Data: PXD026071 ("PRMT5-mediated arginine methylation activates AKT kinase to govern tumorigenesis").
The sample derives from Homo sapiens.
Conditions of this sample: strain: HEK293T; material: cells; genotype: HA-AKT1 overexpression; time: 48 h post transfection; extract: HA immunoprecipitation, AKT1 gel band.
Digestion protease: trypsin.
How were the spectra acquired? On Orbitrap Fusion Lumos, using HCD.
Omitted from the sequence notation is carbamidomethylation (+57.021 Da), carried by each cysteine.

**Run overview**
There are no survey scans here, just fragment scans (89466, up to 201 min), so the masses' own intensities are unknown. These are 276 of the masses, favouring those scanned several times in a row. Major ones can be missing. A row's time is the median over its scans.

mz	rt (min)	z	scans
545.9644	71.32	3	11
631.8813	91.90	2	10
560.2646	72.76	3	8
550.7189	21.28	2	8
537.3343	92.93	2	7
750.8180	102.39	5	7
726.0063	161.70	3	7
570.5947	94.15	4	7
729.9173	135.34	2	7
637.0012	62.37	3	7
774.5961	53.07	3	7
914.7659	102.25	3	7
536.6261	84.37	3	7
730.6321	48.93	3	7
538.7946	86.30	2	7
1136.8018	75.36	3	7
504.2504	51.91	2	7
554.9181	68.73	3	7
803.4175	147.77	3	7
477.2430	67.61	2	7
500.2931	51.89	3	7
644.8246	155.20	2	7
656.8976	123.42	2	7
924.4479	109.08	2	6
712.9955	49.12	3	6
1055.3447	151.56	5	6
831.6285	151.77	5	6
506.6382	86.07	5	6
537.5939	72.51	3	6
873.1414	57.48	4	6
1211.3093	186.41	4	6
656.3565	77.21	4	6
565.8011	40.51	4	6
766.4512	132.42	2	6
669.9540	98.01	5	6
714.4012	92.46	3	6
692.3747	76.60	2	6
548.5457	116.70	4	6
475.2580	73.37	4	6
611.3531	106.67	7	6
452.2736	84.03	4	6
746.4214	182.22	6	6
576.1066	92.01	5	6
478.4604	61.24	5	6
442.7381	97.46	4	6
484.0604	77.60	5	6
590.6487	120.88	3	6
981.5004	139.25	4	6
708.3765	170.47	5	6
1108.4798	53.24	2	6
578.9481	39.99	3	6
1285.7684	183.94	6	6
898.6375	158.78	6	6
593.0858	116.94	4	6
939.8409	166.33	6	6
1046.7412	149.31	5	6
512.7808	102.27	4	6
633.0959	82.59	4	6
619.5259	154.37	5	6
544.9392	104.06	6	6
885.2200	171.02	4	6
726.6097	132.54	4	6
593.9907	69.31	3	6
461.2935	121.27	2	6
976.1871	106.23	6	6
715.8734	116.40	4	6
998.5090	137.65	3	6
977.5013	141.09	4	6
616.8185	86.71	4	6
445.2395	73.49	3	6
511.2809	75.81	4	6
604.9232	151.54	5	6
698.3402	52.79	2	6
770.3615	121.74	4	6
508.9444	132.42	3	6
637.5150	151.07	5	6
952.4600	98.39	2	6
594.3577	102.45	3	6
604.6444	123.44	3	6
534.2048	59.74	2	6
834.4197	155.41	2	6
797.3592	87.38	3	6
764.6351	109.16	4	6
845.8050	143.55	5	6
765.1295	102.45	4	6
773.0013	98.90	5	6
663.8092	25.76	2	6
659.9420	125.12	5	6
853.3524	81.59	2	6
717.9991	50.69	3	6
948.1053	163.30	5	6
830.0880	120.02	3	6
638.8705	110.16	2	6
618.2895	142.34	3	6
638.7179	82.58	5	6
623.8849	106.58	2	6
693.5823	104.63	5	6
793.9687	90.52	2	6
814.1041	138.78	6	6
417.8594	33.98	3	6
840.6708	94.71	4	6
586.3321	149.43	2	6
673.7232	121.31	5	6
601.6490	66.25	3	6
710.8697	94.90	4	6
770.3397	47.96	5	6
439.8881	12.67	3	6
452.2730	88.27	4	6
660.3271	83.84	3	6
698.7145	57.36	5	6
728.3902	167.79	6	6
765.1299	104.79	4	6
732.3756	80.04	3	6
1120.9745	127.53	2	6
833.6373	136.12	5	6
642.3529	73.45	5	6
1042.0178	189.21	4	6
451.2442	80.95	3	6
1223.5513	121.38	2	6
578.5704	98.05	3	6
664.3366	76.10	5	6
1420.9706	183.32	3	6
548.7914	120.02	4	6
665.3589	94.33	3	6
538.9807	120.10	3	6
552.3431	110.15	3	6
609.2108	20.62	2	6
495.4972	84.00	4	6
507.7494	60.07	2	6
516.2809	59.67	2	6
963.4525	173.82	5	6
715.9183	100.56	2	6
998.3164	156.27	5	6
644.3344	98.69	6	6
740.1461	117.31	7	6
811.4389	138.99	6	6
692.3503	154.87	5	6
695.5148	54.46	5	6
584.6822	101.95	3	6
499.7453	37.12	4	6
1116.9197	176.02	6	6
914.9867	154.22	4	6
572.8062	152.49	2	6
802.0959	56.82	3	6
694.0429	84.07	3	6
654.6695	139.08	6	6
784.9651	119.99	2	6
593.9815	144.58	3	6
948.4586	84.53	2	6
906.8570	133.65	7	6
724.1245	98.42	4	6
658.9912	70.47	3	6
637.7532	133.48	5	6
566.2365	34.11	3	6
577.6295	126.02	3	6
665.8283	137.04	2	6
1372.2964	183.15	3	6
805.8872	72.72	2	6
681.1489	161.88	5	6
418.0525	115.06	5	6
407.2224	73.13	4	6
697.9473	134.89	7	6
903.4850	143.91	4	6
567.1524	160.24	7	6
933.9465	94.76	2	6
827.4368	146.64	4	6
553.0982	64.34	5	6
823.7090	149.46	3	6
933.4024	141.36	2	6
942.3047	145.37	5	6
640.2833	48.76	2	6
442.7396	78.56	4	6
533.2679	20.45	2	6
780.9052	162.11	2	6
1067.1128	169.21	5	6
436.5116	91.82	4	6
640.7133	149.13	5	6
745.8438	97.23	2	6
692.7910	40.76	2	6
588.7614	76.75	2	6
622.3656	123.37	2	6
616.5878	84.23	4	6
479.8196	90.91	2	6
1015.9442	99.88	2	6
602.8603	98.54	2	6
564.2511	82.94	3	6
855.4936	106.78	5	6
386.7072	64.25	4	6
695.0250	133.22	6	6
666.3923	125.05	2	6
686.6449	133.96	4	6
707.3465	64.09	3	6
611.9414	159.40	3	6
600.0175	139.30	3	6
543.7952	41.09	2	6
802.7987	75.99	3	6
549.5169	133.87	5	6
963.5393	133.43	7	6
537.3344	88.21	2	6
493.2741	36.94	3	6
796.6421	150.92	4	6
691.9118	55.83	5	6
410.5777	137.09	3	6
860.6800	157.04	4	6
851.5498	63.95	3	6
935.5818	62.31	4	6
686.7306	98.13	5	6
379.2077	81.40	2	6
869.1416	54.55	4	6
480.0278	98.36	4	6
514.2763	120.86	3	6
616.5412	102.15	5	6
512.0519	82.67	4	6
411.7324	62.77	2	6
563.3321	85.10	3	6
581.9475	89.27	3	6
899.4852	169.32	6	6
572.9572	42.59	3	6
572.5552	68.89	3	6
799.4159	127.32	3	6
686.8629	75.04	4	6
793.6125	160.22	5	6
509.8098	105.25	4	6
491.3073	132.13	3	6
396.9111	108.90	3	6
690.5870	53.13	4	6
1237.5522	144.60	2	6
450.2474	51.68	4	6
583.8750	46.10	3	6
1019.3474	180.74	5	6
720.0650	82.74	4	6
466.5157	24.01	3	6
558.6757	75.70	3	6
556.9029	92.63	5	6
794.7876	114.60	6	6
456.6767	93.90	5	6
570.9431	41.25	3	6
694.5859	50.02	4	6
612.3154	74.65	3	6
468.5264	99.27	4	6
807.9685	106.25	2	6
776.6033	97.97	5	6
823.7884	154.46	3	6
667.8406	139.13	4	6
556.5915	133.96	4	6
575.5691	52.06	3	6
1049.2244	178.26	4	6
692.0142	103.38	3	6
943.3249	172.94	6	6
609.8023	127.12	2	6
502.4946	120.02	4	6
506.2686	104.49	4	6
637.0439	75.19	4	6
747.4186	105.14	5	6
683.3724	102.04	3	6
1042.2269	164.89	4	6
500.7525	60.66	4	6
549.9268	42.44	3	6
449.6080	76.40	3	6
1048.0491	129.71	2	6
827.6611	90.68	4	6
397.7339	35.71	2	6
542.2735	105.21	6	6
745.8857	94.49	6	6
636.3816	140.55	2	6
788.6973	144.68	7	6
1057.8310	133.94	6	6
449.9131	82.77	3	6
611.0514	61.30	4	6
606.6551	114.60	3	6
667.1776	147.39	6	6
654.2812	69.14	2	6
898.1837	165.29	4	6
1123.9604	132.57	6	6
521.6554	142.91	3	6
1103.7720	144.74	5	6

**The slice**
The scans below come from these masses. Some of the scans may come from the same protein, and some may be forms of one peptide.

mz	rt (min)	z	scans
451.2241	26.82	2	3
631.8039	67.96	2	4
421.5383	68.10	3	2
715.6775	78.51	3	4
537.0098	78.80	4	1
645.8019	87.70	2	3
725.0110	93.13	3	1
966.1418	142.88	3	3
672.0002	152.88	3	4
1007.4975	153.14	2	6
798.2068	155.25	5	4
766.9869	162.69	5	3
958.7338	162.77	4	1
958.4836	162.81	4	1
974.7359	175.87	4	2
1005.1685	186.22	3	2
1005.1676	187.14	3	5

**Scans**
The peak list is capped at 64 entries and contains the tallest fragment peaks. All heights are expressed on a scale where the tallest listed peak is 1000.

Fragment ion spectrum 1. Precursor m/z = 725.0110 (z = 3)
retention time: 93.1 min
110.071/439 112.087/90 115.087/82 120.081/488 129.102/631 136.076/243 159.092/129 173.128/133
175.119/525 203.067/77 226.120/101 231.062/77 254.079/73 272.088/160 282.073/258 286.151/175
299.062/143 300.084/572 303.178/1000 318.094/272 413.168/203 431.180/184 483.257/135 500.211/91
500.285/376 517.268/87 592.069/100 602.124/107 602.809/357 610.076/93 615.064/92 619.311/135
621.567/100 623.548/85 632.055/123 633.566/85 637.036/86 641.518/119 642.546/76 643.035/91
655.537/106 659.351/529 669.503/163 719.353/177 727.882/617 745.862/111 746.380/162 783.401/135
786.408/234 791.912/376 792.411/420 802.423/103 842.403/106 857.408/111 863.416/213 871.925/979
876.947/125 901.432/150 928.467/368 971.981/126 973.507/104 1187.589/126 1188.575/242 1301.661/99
Call: [Formyl]-DSSLCQHLFRDASQPVER, 80%; else DS[Formyl]SLCQHLFRDASQPVER, 5%; else something unlisted, 15%
The peaks do not settle the modification site.
Protein: GATOR2 complex protein WDR24 (WDR24, Q96S15)
Fragment ions (first sequence):
y1	175.119
y4	500.285
y7	786.408
y8	901.432
y10(2+)	602.809
y11(2+)	659.351
y12(2+)	727.882
y13(2+)	791.912
y14(2+)	871.925
y15(2+)	928.467
y15(3+)	619.311
y16(2+)	971.981
b2	231.062
b3	318.094
b4	431.180
y2-18	286.151
y4-17	483.257
y10-17	1187.589
y13-17(2+)	783.401
y14-17(2+)	863.416
b3-18	300.084
b4-18	413.168
a2	203.067
int QP	226.120
imm(H)	110.071
imm(R-17)	112.087
imm(F)	120.081
y13(2+)+i	792.411

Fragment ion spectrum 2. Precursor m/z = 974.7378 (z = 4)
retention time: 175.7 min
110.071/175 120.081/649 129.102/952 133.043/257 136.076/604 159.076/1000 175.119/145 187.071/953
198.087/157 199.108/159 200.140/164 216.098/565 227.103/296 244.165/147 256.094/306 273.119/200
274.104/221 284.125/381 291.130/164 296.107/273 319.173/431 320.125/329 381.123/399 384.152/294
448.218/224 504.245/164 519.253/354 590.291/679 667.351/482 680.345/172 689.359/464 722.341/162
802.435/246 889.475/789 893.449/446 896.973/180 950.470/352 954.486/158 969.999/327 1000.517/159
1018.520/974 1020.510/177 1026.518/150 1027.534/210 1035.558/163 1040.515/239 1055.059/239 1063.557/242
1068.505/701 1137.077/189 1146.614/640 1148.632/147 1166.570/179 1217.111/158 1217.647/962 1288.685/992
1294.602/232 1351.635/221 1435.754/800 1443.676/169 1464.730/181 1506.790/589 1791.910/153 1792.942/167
Call: DASQPVERANPEGLCYGLFGDLAFAAKESLVAAESGR, 99%
Protein: GATOR2 complex protein WDR24 (WDR24, Q96S15)
Fragment ions:
y1	175.119
y3	319.173
y4	448.218
y5	519.253
y6	590.291
y7	689.359
y8	802.435
y9	889.475
y10	1018.520
y11	1146.614
y12	1217.647
y13	1288.685
y14	1435.754
y15	1506.790
y18	1791.910
y19(2+)	969.999
y21(2+)	1055.059
b2	187.071
b3	274.104
b10	1068.505
b12	1294.602
b13	1351.635
y4-17(2+)	216.098
y10-18	1000.517
b3-18	256.094
b4-18	384.152
a2	159.076
a10	1040.515
int PE-28	199.108
int AK	200.140
int PE	227.103
int PEG	284.125
int FGD	320.125
int CYG	381.123
int PVERAN	667.351
imm(F)	120.081
imm(C(cam))	133.043
imm(Y)	136.076

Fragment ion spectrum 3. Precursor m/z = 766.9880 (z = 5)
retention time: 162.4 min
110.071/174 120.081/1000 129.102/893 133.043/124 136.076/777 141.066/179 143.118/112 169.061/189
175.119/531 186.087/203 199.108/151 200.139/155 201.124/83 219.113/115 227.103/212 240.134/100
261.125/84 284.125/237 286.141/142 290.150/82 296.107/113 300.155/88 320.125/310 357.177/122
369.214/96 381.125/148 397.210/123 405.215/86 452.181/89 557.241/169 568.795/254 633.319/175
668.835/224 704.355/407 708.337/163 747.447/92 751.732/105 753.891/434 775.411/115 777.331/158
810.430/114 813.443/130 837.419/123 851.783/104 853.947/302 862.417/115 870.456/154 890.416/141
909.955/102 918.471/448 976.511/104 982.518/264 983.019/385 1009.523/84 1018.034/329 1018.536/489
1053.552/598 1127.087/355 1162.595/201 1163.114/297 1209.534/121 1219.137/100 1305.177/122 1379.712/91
Call: ANPEGLCYGLFGDLAFAAKESLVAAESGRKPYTGDR, 99%
Protein: GATOR2 complex protein WDR24 (WDR24, Q96S15)
Fragment ions:
y1	175.119
y2	290.150
y6	708.337
y10(2+)	568.795
y11(2+)	633.319
y12(2+)	668.835
y13(2+)	704.355
y14(2+)	753.891
y15(2+)	810.430
y16(2+)	853.947
y17(2+)	918.471
y18(2+)	982.518
y19(2+)	1018.034
y20(2+)	1053.552
y21(2+)	1127.087
y21(3+)	751.732
y22(2+)	1162.595
y22(3+)	775.411
y23(2+)	1219.137
y25(2+)	1305.177
y25(3+)	870.456
b2	186.087
y17-17(2+)	909.955
y19-17(2+)	1009.523
b2-17	169.061
b5-17	452.181
int PE-28	199.108
int AK	200.139
int SL	201.124
int AF	219.113
int PE	227.103
int PY	261.125
int PEG	284.125
int GDL	286.141
int EGL	300.155
int FGD	320.125
int GDLA	357.177
int CYG	381.125
int PEGL	397.210
int PEGLC	557.241
imm(F)	120.081
imm(C(cam))	133.043
imm(Y)	136.076
y18(2+)+i	983.019
y19(2+)+i	1018.536

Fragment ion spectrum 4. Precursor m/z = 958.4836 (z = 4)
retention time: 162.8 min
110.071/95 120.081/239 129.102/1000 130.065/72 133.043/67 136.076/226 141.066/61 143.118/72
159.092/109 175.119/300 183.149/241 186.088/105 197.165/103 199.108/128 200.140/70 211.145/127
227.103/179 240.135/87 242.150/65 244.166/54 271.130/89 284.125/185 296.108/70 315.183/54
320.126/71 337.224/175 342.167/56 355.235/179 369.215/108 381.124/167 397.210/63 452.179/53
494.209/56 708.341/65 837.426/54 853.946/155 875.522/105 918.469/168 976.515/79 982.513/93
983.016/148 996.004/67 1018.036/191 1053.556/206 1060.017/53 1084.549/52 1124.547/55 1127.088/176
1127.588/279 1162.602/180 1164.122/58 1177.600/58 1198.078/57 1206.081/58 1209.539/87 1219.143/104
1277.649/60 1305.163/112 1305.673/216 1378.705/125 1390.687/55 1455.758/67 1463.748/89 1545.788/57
The same neutral mass as scan 3, at another charge and at about the same time. Shared peaks include that scan's y17(2+), y18(2+), y19(2+), y20(2+), y21(2+), y22(2+), y23(2+) and y25(2+).
Call: ANPEGLCYGLFGDLAFAAKESLVAAESGRKPYTGDR, 90%
Protein: GATOR2 complex protein WDR24 (WDR24, Q96S15)
Fragment ions:
y1	175.119
y6	708.341
y16(2+)	853.946
y17(2+)	918.469
y18(2+)	982.513
y19(2+)	1018.036
y20(2+)	1053.556
y21(2+)	1127.088
y22(2+)	1162.602
y23(2+)	1219.143
y25(2+)	1305.163
y26(2+)	1378.705
y28(2+)	1463.748
b2	186.088
y13-17	1390.687
b5-17	452.179
int VAA	242.150
int PEG	284.125
int FGD	320.126
int LVAA	355.235
int CYG	381.124
int PEGL	397.210
int GLCY	494.209
imm(F)	120.081
imm(C(cam))	133.043
imm(Y)	136.076
y18(2+)+i	983.016
y21(2+)+i	1127.588
y25(2+)+i	1305.673

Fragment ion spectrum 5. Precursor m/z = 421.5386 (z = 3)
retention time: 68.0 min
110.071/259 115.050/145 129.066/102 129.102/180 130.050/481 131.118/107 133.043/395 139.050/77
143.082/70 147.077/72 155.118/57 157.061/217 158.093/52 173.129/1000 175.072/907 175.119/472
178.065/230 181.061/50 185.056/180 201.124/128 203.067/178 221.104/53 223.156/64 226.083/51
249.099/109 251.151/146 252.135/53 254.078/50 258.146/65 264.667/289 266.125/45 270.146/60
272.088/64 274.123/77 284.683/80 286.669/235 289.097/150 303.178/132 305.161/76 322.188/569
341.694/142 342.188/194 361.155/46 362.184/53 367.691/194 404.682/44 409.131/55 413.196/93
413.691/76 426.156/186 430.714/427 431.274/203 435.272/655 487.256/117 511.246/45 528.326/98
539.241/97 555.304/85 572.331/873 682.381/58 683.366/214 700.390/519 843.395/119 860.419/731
Call: DSSLCQHLFR, 99%
Protein: GATOR2 complex protein WDR24 (WDR24, Q96S15)
Fragment ions:
y1	175.119
y2	322.188
y3	435.272
y4	572.331
y4(2+)	286.669
y5	700.390
y6	860.419
y6(2+)	430.714
y7(2+)	487.256
b2	203.067
y1-17	158.093
y2-17	305.161
y4-17	555.304
y5-17	683.366
y5-17(2+)	342.188
y6-17	843.395
b2-18	185.056
b3-18	272.088
a2	175.072
int SL-28	173.129
int SL	201.124
int HL-28	223.156
int HL	251.151
int QH	266.125
int LC	274.123
int CQ	289.097
int SLC	361.155
int CQH	426.156
int LCQH	539.241
imm(H)	110.071
imm(C(cam))	133.043

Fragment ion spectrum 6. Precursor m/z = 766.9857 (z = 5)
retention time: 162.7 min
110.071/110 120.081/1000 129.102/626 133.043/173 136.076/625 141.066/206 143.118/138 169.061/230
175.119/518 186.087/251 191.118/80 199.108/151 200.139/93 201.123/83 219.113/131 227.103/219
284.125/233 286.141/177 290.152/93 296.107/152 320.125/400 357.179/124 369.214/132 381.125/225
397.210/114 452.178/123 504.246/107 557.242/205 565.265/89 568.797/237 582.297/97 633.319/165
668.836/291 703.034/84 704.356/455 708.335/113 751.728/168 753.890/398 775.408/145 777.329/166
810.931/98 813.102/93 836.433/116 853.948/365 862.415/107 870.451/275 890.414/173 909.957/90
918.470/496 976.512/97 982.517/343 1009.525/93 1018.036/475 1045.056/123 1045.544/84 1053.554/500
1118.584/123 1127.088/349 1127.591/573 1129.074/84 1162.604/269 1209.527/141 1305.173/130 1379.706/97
The same precursor as scan 3 and at about the same time. Shared peaks include that scan's y19(2+), y20(2+), y21(2+), y21(3+), y22(2+), y22(3+), y25(2+) and y25(3+).
Call: ANPEGLCYGLFGDLAFAAKESLVAAESGRKPYTGDR, 99%
Protein: GATOR2 complex protein WDR24 (WDR24, Q96S15)
Fragment ions:
y1	175.119
y6	708.335
y7	836.433
y10(2+)	568.797
y11(2+)	633.319
y12(2+)	668.836
y13(2+)	704.356
y14(2+)	753.890
y16(2+)	853.948
y17(2+)	918.470
y18(2+)	982.517
y19(2+)	1018.036
y20(2+)	1053.554
y21(2+)	1127.088
y21(3+)	751.728
y22(2+)	1162.604
y22(3+)	775.408
y23(3+)	813.102
y25(2+)	1305.173
y25(3+)	870.451
b2	186.087
y10-18	1118.584
y17-17(2+)	909.957
y19-17(2+)	1009.525
b2-17	169.061
b5-17	452.178
b6-17	565.265
int AF-28	191.118
int PE-28	199.108
int AK	200.139
int SL	201.123
int AF	219.113
int PE	227.103
int PEG	284.125
int GDL	286.141
int AFA	290.152
int FGD	320.125
int GDLA	357.179
int CYG	381.125
int PEGL	397.210
int PEGLC	557.242
imm(F)	120.081
imm(C(cam))	133.043
imm(Y)	136.076
y21(2+)+i	1127.591

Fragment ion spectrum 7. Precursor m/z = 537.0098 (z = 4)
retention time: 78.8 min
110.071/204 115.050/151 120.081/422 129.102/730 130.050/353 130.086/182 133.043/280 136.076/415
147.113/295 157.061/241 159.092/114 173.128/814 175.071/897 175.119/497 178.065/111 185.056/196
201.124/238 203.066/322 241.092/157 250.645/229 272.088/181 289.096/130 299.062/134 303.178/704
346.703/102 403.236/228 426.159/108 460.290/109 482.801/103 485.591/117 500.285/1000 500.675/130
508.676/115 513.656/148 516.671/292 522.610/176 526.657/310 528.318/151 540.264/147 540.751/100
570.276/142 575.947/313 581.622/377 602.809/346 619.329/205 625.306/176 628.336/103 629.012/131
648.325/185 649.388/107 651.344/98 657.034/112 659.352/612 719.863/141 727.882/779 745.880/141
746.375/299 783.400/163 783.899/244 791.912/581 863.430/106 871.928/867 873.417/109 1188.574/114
Compared with scan 5, the neutral mass is about 882.42 Da heavier. Shared peaks include scan 5's b2 and y1. Moved by the same mass, divided by the ion's charge: that scan's y4(2+) to 727.882 (y12(2+) here), y6(2+) to 871.928 (y14(2+) here).
Call: DSSLCQHLFRDASQPVER, 99%
Protein: GATOR2 complex protein WDR24 (WDR24, Q96S15)
Fragment ions:
y1	175.119
y3	403.236
y4	500.285
y4(2+)	250.645
y5	628.336
y10(2+)	602.809
y11(2+)	659.352
y12(2+)	727.882
y12(3+)	485.591
y13(2+)	791.912
y14(2+)	871.928
y14(3+)	581.622
y16(3+)	648.325
b2	203.066
y13-17(2+)	783.400
b2-18	185.056
b3-18	272.088
a2	175.071
int SL-28	173.128
int SL	201.124
int CQ	289.096
int CQH	426.159
imm(H)	110.071
imm(F)	120.081
imm(C(cam))	133.043
y13-17(2+)+i	783.899

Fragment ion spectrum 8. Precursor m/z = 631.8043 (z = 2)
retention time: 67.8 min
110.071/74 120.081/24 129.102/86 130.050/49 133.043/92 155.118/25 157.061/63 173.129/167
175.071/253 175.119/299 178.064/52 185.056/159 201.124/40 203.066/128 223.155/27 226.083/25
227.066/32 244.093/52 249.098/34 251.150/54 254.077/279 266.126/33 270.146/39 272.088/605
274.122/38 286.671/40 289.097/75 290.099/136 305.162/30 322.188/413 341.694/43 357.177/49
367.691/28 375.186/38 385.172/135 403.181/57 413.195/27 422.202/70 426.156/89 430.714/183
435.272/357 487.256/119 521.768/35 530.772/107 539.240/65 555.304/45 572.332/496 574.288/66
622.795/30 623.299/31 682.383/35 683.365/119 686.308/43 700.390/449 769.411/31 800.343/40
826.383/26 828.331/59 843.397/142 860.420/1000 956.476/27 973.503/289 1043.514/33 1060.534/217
The same neutral mass as scan 5, at another charge and at about the same time. The peaks in common include that scan's y1, y2, y3, y4, y5, y6, y6(2+) and y7(2+).
Call: DSSLCQHLFR, 99%
Protein: GATOR2 complex protein WDR24 (WDR24, Q96S15)
Fragment ions:
y1	175.119
y2	322.188
y3	435.272
y4	572.332
y5	700.390
y6	860.420
y6(2+)	430.714
y7	973.503
y7(2+)	487.256
y8	1060.534
y8(2+)	530.772
y9(2+)	574.288
b2	203.066
b3	290.099
b4	403.181
b7	828.331
y2-17	305.162
y4-17	555.304
y5-17	683.365
y6-17	843.397
y6-17(2+)	422.202
y7-17	956.476
y8-17	1043.514
y8-18(2+)	521.768
b2-18	185.056
b3-18	272.088
b4-18	385.172
a2	175.071
a4	375.186
prec-18(2+)	622.795
int SL-28	173.129
int SL	201.124
int HL-28	223.155
int HL	251.150
int QH	266.126
int LC	274.122
int CQ	289.097
int CQH	426.156
int LCQH	539.240
imm(H)	110.071
imm(F)	120.081
imm(C(cam))	133.043
prec-18(2+)+i	623.299

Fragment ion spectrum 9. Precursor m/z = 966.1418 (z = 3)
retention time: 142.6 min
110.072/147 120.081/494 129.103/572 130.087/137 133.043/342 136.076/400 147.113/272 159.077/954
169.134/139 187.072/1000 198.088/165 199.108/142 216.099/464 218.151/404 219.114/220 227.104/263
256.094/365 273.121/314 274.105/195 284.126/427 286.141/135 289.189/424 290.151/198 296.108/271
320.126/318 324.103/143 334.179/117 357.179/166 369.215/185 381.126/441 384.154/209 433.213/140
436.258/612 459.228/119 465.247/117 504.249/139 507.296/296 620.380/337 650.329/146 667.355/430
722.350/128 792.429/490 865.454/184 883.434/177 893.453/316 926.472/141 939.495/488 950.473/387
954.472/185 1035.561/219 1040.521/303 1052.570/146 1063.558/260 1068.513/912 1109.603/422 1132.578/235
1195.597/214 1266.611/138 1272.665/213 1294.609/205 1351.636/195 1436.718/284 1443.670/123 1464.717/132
Relative to scan 2, this peptide measures about 999.52 Da lighter. The peaks in common include that scan's b2, b3, b10, b12 and b13.
Call: DASQPVERANPEGLCYGLFGDLAFAAK, 99%
Protein: GATOR2 complex protein WDR24 (WDR24, Q96S15)
Fragment ions:
y1	147.113
y2	218.151
y3	289.189
y4	436.258
y5	507.296
y6	620.380
y8	792.429
y9	939.495
y11	1109.603
y12	1272.665
b2	187.072
b3	274.105
b8	883.434
b9	954.472
b10	1068.513
b12	1294.609
b13	1351.636
b14	1464.717
y1-18	129.103
y1-17	130.087
y10-17	1035.561
b3-18	256.094
b4-18	384.154
b8-18(2+)	433.213
a2	159.077
a9	926.472
a10	1040.521
a12	1266.611
a14	1436.718
int SQ-18	198.088
int PE-28	199.108
int SQ	216.099
int AF	219.114
int PE	227.104
int PEG	284.126
int GDL	286.141
int AFA	290.151
int CY-28	296.108
int FGD	320.126
int CY	324.103
int YGL	334.179
int GDLA	357.179
int CYG	381.126
int PVERAN	667.355
imm(F)	120.081
imm(C(cam))	133.043
imm(Y)	136.076

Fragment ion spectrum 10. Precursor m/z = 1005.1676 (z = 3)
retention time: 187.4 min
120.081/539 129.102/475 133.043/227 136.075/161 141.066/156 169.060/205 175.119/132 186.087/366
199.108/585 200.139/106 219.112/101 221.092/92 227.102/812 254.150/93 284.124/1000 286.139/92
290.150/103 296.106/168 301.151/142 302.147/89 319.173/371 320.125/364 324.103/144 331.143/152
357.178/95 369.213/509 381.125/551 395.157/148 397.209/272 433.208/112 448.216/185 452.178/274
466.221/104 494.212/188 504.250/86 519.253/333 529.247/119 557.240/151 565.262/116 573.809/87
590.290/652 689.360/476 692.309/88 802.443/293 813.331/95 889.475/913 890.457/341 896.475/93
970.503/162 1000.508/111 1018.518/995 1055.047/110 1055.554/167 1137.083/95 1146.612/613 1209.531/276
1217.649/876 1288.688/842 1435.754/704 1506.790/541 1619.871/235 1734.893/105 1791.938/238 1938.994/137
Relative to scan 6, the neutral mass is about 817.41 Da lighter. The peaks in common include scan 6's b2 and y1. Shifted by that mass, divided by the ion's charge: that scan's y18(2+) to 573.809 (y11(2+) here).
Call: ANPEGLCYGLFGDLAFAAKESLVAAESGR, 99%
Protein: GATOR2 complex protein WDR24 (WDR24, Q96S15)
Fragment ions:
y1	175.119
y3	319.173
y4	448.216
y5	519.253
y6	590.290
y7	689.360
y8	802.443
y9	889.475
y10	1018.518
y11	1146.612
y11(2+)	573.809
y12	1217.649
y13	1288.688
y14	1435.754
y15	1506.790
y16	1619.871
y17	1734.893
y18	1791.938
y19	1938.994
y21(2+)	1055.047
b2	186.087
y3-17	302.147
y10-18	1000.508
b2-17	169.060
b4-17	395.157
b5-17	452.178
b6-17	565.262
int PE-28	199.108
int AK	200.139
int AF	219.112
int YG	221.092
int PE	227.102
int PEG	284.124
int GDL	286.139
int AFA	290.150
int CY-28	296.106
int FGD	320.125
int CY	324.103
int GLC	331.143
int GDLA	357.178
int CYG	381.125
int PEGL	397.209
int LFGD	433.208
int PEGLC	557.240
imm(F)	120.081
imm(C(cam))	133.043
imm(Y)	136.075
y21(2+)+i	1055.554

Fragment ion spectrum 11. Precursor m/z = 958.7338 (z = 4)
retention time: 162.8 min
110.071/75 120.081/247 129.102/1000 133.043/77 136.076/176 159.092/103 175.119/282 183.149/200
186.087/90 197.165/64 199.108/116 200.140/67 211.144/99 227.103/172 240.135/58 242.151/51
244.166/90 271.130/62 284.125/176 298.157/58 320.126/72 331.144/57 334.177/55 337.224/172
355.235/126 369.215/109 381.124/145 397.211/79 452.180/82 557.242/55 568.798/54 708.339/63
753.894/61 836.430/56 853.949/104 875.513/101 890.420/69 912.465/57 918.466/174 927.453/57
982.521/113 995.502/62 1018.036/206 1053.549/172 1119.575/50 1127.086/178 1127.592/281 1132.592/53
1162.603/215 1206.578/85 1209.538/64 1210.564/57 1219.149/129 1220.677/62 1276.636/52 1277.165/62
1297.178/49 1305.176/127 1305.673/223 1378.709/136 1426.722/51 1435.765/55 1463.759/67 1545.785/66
Call: ANPEGLCYGLFGDLAFAAKESLVAAESGRKPYTGDR via the M+1 peak, 95%
Protein: GATOR2 complex protein WDR24 (WDR24, Q96S15)
Fragment ions:
y1	175.119
y6	708.339
y7	836.430
y10(2+)	568.798
y14(2+)	753.894
y16(2+)	853.949
y17(2+)	918.466
y18(2+)	982.521
y19(2+)	1018.036
y20(2+)	1053.549
y21(2+)	1127.086
y22(2+)	1162.603
y23(2+)	1219.149
y24(2+)	1276.636
y25(2+)	1305.176
y26(2+)	1378.709
y28(2+)	1463.759
b2	186.087
y10-17	1119.575
y27-17(2+)	1426.722
b5-17	452.180
int VAA	242.151
int PEG	284.125
int FGD	320.126
int GLC	331.144
int YGL	334.177
int LVAA	355.235
int CYG	381.124
int PEGL	397.211
int PEGLC	557.242
imm(F)	120.081
imm(C(cam))	133.043
imm(Y)	136.076
y21(2+)+i	1127.592
y25(2+)+i	1305.673

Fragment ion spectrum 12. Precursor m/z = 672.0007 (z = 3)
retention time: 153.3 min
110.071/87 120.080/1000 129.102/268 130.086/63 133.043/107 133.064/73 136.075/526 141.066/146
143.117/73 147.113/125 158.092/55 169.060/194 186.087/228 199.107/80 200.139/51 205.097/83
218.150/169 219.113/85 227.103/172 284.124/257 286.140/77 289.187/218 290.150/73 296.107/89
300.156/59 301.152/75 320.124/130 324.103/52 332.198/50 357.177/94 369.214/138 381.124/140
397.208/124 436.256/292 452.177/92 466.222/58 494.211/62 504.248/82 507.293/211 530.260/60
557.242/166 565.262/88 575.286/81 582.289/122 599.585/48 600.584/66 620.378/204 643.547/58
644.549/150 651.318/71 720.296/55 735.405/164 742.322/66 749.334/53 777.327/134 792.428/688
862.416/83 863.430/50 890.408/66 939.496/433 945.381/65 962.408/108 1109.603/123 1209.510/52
Relative to scan 9, this peptide measures about 882.42 Da lighter. Recurring here: that scan's y2, y3, y4, y5, y6, y8, y9 and y11. Shifted by that mass: that scan's b10 to 186.087 (b2 here), b14 to 582.289 (b6 here).
Call: ANPEGLCYGLFGDLAFAAK, 99%
Protein: GATOR2 complex protein WDR24 (WDR24, Q96S15)
Fragment ions:
y1	147.113
y2	218.150
y3	289.187
y4	436.256
y5	507.293
y6	620.378
y7	735.405
y8	792.428
y9	939.496
y11	1109.603
b2	186.087
b6	582.289
b7	742.322
b9	962.408
y1-18	129.102
y1-17	130.086
y2-18	200.139
b2-17	169.060
b5-17	452.177
b6-17	565.262
b9-17	945.381
a2	158.092
int PE-28	199.107
int FG	205.097
int AF	219.113
int PE	227.103
int PEG	284.124
int GDL	286.140
int AFA	290.150
int CY-28	296.107
int EGL	300.156
int FGD	320.124
int CY	324.103
int LAF	332.198
int GDLA	357.177
int CYG	381.124
int PEGL	397.208
int GLCY	494.211
int PEGLC	557.242
imm(F)	120.080
imm(C(cam))	133.043
imm(Y)	136.075

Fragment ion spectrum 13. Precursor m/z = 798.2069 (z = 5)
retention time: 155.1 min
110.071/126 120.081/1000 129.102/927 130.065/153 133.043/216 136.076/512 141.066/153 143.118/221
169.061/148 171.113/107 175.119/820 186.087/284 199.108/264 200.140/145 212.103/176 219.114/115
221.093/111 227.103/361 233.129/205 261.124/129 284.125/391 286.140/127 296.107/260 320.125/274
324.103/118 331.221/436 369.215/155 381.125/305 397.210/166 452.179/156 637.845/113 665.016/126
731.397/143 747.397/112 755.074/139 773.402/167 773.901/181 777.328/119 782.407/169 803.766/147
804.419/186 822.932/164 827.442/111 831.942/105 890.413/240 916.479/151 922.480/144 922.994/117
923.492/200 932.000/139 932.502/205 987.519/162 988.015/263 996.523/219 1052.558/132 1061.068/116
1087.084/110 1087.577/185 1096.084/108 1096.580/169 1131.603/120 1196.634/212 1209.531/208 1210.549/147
Against scan 4, this peptide measures about 156.09 Da heavier. Recurring here: that scan's b2 and y1. Moved by the same mass, divided by the ion's charge: that scan's y16(2+) to 932.000 (y17(2+) here), y17(2+) to 996.523 (y18(2+) here), y19(2+) to 1096.084 (y20(2+) here), y20(2+) to 1131.603 (y21(2+) here).
Call: ANPEGLCYGLFGDLAFAAKESLVAAESGRKPYTGDRR, 90%
Protein: GATOR2 complex protein WDR24 (WDR24, Q96S15)
Fragment ions:
y1	175.119
y2	331.221
y14(2+)	782.407
y15(2+)	831.942
y17(2+)	932.000
y18(2+)	996.523
y20(2+)	1096.084
y21(2+)	1131.603
y22(3+)	803.766
y23(3+)	827.442
y26(3+)	922.480
b2	186.087
y11-18(2+)	637.845
y14-18(2+)	773.402
y14-17(2+)	773.901
y15-18(2+)	822.932
y17-18(2+)	922.994
y17-17(2+)	923.492
y18-18(2+)	987.519
y18-17(2+)	988.015
y20-18(2+)	1087.084
y20-17(2+)	1087.577
y22-17(2+)	1196.634
b2-17	169.061
b5-17	452.179
int GL-28	143.118
int GL	171.113
int PE-28	199.108
int AK	200.140
int NP	212.103
int AF	219.114
int YG	221.093
int PE	227.103
int PY-28	233.129
int PY	261.124
int PEG	284.125
int GDL	286.140
int CY-28	296.107
int FGD	320.125
int CY	324.103
int CYG	381.125
int PEGL	397.210
imm(F)	120.081
imm(C(cam))	133.043
imm(Y)	136.076
y17(2+)+i	932.502
y20(2+)+i	1096.580

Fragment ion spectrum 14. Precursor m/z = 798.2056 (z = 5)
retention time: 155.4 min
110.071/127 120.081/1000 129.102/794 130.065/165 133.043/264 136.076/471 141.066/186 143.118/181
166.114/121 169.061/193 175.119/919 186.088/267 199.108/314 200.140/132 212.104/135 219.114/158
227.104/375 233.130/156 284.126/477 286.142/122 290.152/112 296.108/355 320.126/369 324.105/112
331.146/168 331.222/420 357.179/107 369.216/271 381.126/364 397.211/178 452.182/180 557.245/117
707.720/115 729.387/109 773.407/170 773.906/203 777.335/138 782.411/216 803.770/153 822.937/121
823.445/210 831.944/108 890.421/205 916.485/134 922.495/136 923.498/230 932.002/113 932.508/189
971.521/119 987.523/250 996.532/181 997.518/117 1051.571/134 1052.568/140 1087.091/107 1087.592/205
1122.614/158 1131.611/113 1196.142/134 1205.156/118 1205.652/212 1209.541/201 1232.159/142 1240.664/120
Same precursor as scan 13 and at about the same time. Recurring here: that scan's y2, y14(2+), y15(2+), y17(2+), y18(2+), y21(2+), y22(3+) and y26(3+).
Call: ANPEGLCYGLFGDLAFAAKESLVAAESGRKPYTGDRR, 90%
Protein: GATOR2 complex protein WDR24 (WDR24, Q96S15)
Fragment ions:
y1	175.119
y2	331.222
y2(2+)	166.114
y10	1205.652
y14(2+)	782.411
y15(2+)	831.944
y17(2+)	932.002
y18(2+)	996.532
y21(2+)	1131.611
y22(2+)	1205.156
y22(3+)	803.770
y23(2+)	1240.664
y26(3+)	922.495
y27(3+)	971.521
b2	186.088
y14-18(2+)	773.407
y14-17(2+)	773.906
y15-18(2+)	822.937
y15-17(2+)	823.445
y17-17(2+)	923.498
y18-18(2+)	987.523
y19-18(2+)	1051.571
y20-18(2+)	1087.091
y20-17(2+)	1087.592
y21-18(2+)	1122.614
y22-18(2+)	1196.142
y23-17(2+)	1232.159
b2-17	169.061
b5-17	452.182
int PE-28	199.108
int AK	200.140
int NP	212.104
int AF	219.114
int PE	227.104
int PEG	284.126
int GDL	286.142
int AFA	290.152
int CY-28	296.108
int FGD	320.126
int CY	324.105
int GLC	331.146
int GDLA	357.179
int CYG	381.126
int PEGL	397.211
int PEGLC	557.245
imm(F)	120.081
imm(C(cam))	133.043
imm(Y)	136.076
y17(2+)+i	932.508

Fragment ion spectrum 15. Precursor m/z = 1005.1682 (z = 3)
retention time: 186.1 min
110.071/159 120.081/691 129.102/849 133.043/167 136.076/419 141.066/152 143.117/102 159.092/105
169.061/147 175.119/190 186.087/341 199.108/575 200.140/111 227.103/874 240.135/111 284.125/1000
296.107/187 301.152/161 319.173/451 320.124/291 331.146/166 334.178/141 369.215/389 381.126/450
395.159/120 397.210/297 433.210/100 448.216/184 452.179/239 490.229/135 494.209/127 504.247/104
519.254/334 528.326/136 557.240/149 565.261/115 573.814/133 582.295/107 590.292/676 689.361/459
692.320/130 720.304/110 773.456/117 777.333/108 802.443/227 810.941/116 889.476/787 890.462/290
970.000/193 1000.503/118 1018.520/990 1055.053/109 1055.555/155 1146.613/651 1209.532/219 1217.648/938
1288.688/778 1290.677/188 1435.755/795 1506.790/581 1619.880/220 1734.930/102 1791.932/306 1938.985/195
The same precursor as scan 10. Recurring here: scan 10's y12, y13, y14, y15, y16, y18, y19 and y21(2+).
Call: ANPEGLCYGLFGDLAFAAKESLVAAESGR, 99%
Protein: GATOR2 complex protein WDR24 (WDR24, Q96S15)
Fragment ions:
y1	175.119
y3	319.173
y4	448.216
y5	519.254
y6	590.292
y7	689.361
y8	802.443
y9	889.476
y10	1018.520
y11	1146.613
y11(2+)	573.814
y12	1217.648
y13	1288.688
y14	1435.755
y15	1506.790
y16	1619.880
y18	1791.932
y19	1938.985
y19(2+)	970.000
y21(2+)	1055.053
b2	186.087
b6	582.295
y10-18	1000.503
b2-17	169.061
b4-17	395.159
b5-17	452.179
b6-17	565.261
int PE-28	199.108
int AK	200.140
int PE	227.103
int PEG	284.125
int FGD	320.124
int GLC	331.146
int YGL	334.178
int CYG	381.126
int PEGL	397.210
int LFGD	433.210
int GLCY	494.209
int PEGLC	557.240
int PEGLCY	720.304
imm(F)	120.081
imm(C(cam))	133.043
imm(Y)	136.076
y21(2+)+i	1055.555

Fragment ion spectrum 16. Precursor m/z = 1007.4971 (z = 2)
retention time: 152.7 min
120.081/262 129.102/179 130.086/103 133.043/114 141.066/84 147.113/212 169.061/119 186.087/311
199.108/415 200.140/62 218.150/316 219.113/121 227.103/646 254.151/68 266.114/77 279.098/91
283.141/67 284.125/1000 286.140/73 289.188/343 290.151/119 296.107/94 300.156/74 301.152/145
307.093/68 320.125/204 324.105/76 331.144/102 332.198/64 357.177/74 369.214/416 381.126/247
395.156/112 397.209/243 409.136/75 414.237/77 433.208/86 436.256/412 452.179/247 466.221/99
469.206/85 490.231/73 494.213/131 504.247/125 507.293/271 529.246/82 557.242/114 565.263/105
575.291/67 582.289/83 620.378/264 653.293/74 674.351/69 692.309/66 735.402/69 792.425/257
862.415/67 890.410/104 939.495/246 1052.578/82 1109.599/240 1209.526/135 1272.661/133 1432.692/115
The same neutral mass as scan 12, in a different charge state. Shared peaks include that scan's y3, y4, y5, y6, y7, y8, y9 and y11.
Call: ANPEGLCYGLFGDLAFAAK, 99%
Protein: GATOR2 complex protein WDR24 (WDR24, Q96S15)
Fragment ions:
y1	147.113
y2	218.150
y3	289.188
y4	436.256
y5	507.293
y6	620.378
y7	735.402
y8	792.425
y9	939.495
y10	1052.578
y11	1109.599
y12	1272.661
y13	1432.692
b2	186.087
b3	283.141
b5	469.206
b6	582.289
y1-18	129.102
y1-17	130.086
y2-18	200.140
b2-17	169.061
b3-17	266.114
b4-17	395.156
b5-17	452.179
b6-17	565.263
int PE-28	199.108
int AF	219.113
int PE	227.103
int PEG	284.125
int GDL	286.140
int AFA	290.151
int EGL	300.156
int FGD	320.125
int GLC	331.144
int LAF	332.198
int GDLA	357.177
int CYG	381.126
int PEGL	397.209
int LFGD	433.208
int PEGLC	557.242
imm(F)	120.081
imm(C(cam))	133.043

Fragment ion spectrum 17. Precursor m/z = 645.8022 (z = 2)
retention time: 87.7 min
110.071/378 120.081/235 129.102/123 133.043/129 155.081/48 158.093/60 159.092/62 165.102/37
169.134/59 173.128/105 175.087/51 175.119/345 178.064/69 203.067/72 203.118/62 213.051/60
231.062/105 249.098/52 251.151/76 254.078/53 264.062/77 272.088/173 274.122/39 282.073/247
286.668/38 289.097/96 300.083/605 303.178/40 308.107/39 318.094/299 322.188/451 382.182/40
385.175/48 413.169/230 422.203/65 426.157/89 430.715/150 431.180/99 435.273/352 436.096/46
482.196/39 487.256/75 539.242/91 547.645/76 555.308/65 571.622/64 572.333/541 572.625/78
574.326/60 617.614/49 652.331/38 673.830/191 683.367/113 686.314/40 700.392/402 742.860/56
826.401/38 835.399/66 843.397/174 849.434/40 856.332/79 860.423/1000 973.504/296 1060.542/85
Relative to scan 8, the neutral mass is about 28.00 Da heavier. Shared peaks include that scan's y3, y4, y5, y6, y6(2+), y7, y7(2+) and y8. Moved by the same mass: that scan's b2 to 231.062, b3 to 318.094, b4 to 431.180, b7 to 856.332.
Call: [Formyl]-DSSLCQHLFR, 90%
Protein: GATOR2 complex protein WDR24 (WDR24, Q96S15)
Fragment ions:
y1	175.119
y2	322.188
y3	435.273
y4	572.333
y5	700.392
y6	860.423
y6(2+)	430.715
y7	973.504
y7(2+)	487.256
y8	1060.542
b2	231.062
b3	318.094
b4	431.180
b7	856.332
y1-17	158.093
y4-17	555.308
y5-17	683.367
y6-17	843.397
y6-17(2+)	422.203
b2-18	213.051
b3-18	300.083
b4-18	413.169
a2	203.067
int HL	251.151
int LC	274.122
int CQ	289.097
int CQH	426.157
int LCQH	539.242
imm(H)	110.071
imm(F)	120.081
imm(C(cam))	133.043

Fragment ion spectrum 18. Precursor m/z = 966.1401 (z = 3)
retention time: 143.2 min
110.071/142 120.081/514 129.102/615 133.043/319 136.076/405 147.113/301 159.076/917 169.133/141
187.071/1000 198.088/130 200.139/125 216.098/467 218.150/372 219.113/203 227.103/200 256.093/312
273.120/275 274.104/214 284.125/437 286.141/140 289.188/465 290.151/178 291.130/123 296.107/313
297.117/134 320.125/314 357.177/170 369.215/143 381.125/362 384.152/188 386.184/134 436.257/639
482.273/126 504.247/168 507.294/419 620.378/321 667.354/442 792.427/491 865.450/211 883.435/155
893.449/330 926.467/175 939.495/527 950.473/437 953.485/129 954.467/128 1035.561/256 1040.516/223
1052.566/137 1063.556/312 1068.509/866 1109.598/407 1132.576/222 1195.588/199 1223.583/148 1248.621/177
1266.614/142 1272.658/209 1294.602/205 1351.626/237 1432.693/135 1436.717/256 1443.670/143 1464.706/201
The same precursor as scan 9. Shared peaks include that scan's y3, y4, y5, y6, y8, y9, y11 and y12.
Call: DASQPVERANPEGLCYGLFGDLAFAAK, 99%
Protein: GATOR2 complex protein WDR24 (WDR24, Q96S15)
Fragment ions:
y1	147.113
y2	218.150
y3	289.188
y4	436.257
y5	507.294
y6	620.378
y8	792.427
y9	939.495
y11	1109.598
y12	1272.658
y13	1432.693
b2	187.071
b3	274.104
b8	883.435
b9	954.467
b10	1068.509
b12	1294.602
b13	1351.626
b14	1464.706
y1-18	129.102
y2-18	200.139
y10-17	1035.561
b3-18	256.093
b4-18	384.152
a2	159.076
a9	926.467
a10	1040.516
a12	1266.614
a14	1436.717
int SQ-18	198.088
int SQ	216.098
int AF	219.113
int PE	227.103
int PEG	284.125
int GDL	286.141
int AFA	290.151
int FGD	320.125
int GDLA	357.177
int CYG	381.125
int PVER	482.273
int PVERAN	667.354
imm(F)	120.081
imm(C(cam))	133.043
imm(Y)	136.076

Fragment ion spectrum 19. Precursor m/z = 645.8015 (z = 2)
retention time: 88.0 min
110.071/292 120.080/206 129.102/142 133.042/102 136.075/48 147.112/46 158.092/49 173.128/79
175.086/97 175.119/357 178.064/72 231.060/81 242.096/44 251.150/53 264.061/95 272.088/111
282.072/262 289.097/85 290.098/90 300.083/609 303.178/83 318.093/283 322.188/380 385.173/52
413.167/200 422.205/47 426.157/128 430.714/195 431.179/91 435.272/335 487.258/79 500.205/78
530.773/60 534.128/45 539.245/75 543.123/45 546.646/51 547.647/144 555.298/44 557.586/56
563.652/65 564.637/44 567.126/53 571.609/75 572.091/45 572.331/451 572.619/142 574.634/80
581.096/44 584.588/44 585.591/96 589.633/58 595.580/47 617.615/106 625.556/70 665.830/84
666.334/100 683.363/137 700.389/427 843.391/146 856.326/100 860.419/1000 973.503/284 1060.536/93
The same precursor as scan 17 and at about the same time. Shared peaks include scan 17's y3, y4, y5, y6, y6(2+), y7, y7(2+) and y8.
Call: [Formyl]-DSSLCQHLFR, 90%
Protein: GATOR2 complex protein WDR24 (WDR24, Q96S15)
Fragment ions:
y1	175.119
y2	322.188
y3	435.272
y4	572.331
y5	700.389
y6	860.419
y6(2+)	430.714
y7	973.503
y7(2+)	487.258
y8	1060.536
y8(2+)	530.773
b2	231.060
b3	318.093
b4	431.179
b7	856.326
y1-17	158.092
y5-17	683.363
y6-17	843.391
y6-17(2+)	422.205
b3-18	300.083
b4-18	413.167
a3	290.098
int HL	251.150
int CQ	289.097
int CQH	426.157
imm(H)	110.071
imm(F)	120.080
imm(C(cam))	133.042

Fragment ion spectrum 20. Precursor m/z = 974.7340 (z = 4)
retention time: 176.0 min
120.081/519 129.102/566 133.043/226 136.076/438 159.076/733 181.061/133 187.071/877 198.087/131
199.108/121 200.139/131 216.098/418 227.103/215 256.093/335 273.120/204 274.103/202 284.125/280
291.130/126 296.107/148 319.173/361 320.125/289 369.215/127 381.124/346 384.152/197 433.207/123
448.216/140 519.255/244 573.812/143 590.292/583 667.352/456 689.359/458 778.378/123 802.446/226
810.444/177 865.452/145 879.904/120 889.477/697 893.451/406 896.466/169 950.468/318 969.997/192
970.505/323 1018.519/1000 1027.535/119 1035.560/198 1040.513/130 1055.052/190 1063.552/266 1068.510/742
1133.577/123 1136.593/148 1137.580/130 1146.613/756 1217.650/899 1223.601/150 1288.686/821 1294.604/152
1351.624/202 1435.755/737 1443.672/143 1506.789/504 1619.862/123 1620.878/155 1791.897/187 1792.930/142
Same precursor as scan 2 and at about the same time. Shared peaks include scan 2's y10, y11, y12, y13, y14, y15, y19(2+) and y21(2+).
Call: DASQPVERANPEGLCYGLFGDLAFAAKESLVAAESGR, 99%
Protein: GATOR2 complex protein WDR24 (WDR24, Q96S15)
Fragment ions:
y3	319.173
y4	448.216
y5	519.255
y6	590.292
y7	689.359
y8	802.446
y9	889.477
y10	1018.519
y11	1146.613
y11(2+)	573.812
y12	1217.650
y13	1288.686
y14	1435.755
y15	1506.789
y16	1619.862
y16(2+)	810.444
y18(2+)	896.466
y19(2+)	969.997
y21(2+)	1055.052
y22(2+)	1136.593
b2	187.071
b3	274.103
b10	1068.510
b12	1294.604
b13	1351.624
y4-17(2+)	216.098
b3-18	256.093
b4-18	384.152
a2	159.076
a10	1040.513
int PE-28	199.108
int AK	200.139
int PE	227.103
int PEG	284.125
int FGD	320.125
int CYG	381.124
int LFGD	433.207
int PVERAN	667.352
imm(F)	120.081
imm(C(cam))	133.043
imm(Y)	136.076
y19(2+)+i	970.505
y16+i	1620.878

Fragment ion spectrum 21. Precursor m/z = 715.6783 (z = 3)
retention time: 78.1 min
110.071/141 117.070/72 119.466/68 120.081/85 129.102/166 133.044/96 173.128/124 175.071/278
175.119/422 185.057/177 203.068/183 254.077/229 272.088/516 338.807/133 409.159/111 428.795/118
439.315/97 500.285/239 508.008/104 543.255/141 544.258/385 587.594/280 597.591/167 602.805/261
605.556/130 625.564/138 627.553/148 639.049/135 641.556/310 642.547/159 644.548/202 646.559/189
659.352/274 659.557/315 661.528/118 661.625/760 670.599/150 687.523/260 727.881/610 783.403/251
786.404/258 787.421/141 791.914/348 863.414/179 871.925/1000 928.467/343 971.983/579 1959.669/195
Same neutral mass as scan 7, at another charge. Shared peaks include that scan's b2, y1, y4, y10(2+), y11(2+), y12(2+), y13(2+) and y14(2+).
Call: DSSLCQHLFRDASQPVER, 99%
Protein: GATOR2 complex protein WDR24 (WDR24, Q96S15)
Fragment ions:
y1	175.119
y4	500.285
y7	786.404
y10(2+)	602.805
y11(2+)	659.352
y12(2+)	727.881
y13(2+)	791.914
y14(2+)	871.925
y15(2+)	928.467
y16(2+)	971.983
b2	203.068
y13-17(2+)	783.403
y14-17(2+)	863.414
b2-18	185.057
b3-18	272.088
a2	175.071
imm(H)	110.071
imm(F)	120.081
imm(C(cam))	133.044

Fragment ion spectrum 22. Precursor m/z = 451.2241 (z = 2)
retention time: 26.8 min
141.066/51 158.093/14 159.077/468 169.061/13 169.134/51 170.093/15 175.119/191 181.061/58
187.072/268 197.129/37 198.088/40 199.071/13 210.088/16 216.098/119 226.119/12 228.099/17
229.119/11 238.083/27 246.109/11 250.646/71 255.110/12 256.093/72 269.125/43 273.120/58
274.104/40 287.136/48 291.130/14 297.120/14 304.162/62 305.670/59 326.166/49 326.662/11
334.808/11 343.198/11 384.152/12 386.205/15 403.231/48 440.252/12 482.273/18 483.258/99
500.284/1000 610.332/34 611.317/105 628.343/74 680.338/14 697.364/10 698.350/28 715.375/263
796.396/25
Relative to scan 7, the neutral mass is about 1243.58 Da lighter. Recurring here: that scan's y1, y3, y4, y4(2+) and y5.
Call: DASQPVER, 99%
Protein: GATOR2 complex protein WDR24 (WDR24, Q96S15)
Fragment ions:
y1	175.119
y2	304.162
y3	403.231
y4	500.284
y4(2+)	250.646
y5	628.343
y6	715.375
b2	187.072
b3	274.104
y1-17	158.093
y2-17	287.136
y3-17	386.205
y4-18	482.273
y4-17	483.258
y5-18	610.332
y5-17	611.317
y5-18(2+)	305.670
y6-18	697.364
y6-17	698.350
b2-18	169.061
b3-18	256.093
b4-18	384.152
a2	159.077
a3	246.109
int PV-28	169.134
int PV	197.129
int SQ-18	198.088
int SQ	216.098
int QP	226.119
int VE	229.119

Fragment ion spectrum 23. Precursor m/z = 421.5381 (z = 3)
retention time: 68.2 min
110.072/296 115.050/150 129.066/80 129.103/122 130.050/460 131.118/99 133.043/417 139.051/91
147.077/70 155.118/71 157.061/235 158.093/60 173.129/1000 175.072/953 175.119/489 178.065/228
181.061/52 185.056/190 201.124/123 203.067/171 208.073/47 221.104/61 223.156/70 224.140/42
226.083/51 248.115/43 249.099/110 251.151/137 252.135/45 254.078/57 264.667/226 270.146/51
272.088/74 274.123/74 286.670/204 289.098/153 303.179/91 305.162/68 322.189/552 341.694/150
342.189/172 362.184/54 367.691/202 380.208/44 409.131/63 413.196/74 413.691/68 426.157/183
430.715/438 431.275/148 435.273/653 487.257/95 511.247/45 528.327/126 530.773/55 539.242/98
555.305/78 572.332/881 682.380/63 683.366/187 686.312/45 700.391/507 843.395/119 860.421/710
Same precursor as scan 5 and at about the same time. Shared peaks include scan 5's y2, y3, y4, y4(2+), y5, y6, y6(2+) and y7(2+).
Call: DSSLCQHLFR, 99%
Protein: GATOR2 complex protein WDR24 (WDR24, Q96S15)
Fragment ions:
y1	175.119
y2	322.189
y3	435.273
y4	572.332
y4(2+)	286.670
y5	700.391
y6	860.421
y6(2+)	430.715
y7(2+)	487.257
y8(2+)	530.773
b2	203.067
y1-17	158.093
y2-17	305.162
y4-17	555.305
y5-17	683.366
y5-17(2+)	342.189
y6-17	843.395
b2-18	185.056
b3-18	272.088
a2	175.072
int SL-28	173.129
int SL	201.124
int HL-28	223.156
int HL	251.151
int LC	274.123
int CQ	289.098
int CQH	426.157
int LCQH	539.242
imm(H)	110.072
imm(C(cam))	133.043

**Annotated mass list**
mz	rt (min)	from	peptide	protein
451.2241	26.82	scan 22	DASQPVER	WDR24
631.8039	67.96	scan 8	DSSLCQHLFR	WDR24
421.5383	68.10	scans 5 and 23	DSSLCQHLFR	WDR24
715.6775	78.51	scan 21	DSSLCQHLFRDASQPVER	WDR24
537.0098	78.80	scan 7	DSSLCQHLFRDASQPVER	WDR24
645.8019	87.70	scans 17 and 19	[Formyl]-DSSLCQHLFR	WDR24
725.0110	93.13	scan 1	[Formyl]-DSSLCQHLFRDASQPVER (site uncertain)	WDR24
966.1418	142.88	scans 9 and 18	DASQPVERANPEGLCYGLFGDLAFAAK	WDR24
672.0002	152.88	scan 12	ANPEGLCYGLFGDLAFAAK	WDR24
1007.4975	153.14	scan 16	ANPEGLCYGLFGDLAFAAK	WDR24
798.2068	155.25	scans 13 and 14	ANPEGLCYGLFGDLAFAAKESLVAAESGRKPYTGDRR	WDR24
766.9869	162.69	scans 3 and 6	ANPEGLCYGLFGDLAFAAKESLVAAESGRKPYTGDR	WDR24
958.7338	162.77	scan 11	ANPEGLCYGLFGDLAFAAKESLVAAESGRKPYTGDR via the M+1 peak	WDR24
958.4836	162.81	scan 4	ANPEGLCYGLFGDLAFAAKESLVAAESGRKPYTGDR	WDR24
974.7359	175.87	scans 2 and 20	DASQPVERANPEGLCYGLFGDLAFAAKESLVAAESGR	WDR24
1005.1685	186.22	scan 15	ANPEGLCYGLFGDLAFAAKESLVAAESGR	WDR24
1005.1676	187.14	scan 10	ANPEGLCYGLFGDLAFAAKESLVAAESGR	WDR24

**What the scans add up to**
- Scans 1, 2, 3, 4, 5, 6, 7, 8, 9, 10, 11, 12, 13, 14, 15, 16, 17, 18, 19, 20, 21, 22 and 23: 9 peptides of GATOR2 complex protein WDR24 (WDR24, Q96S15). These scans cover residues 320-374 of its 790 residues.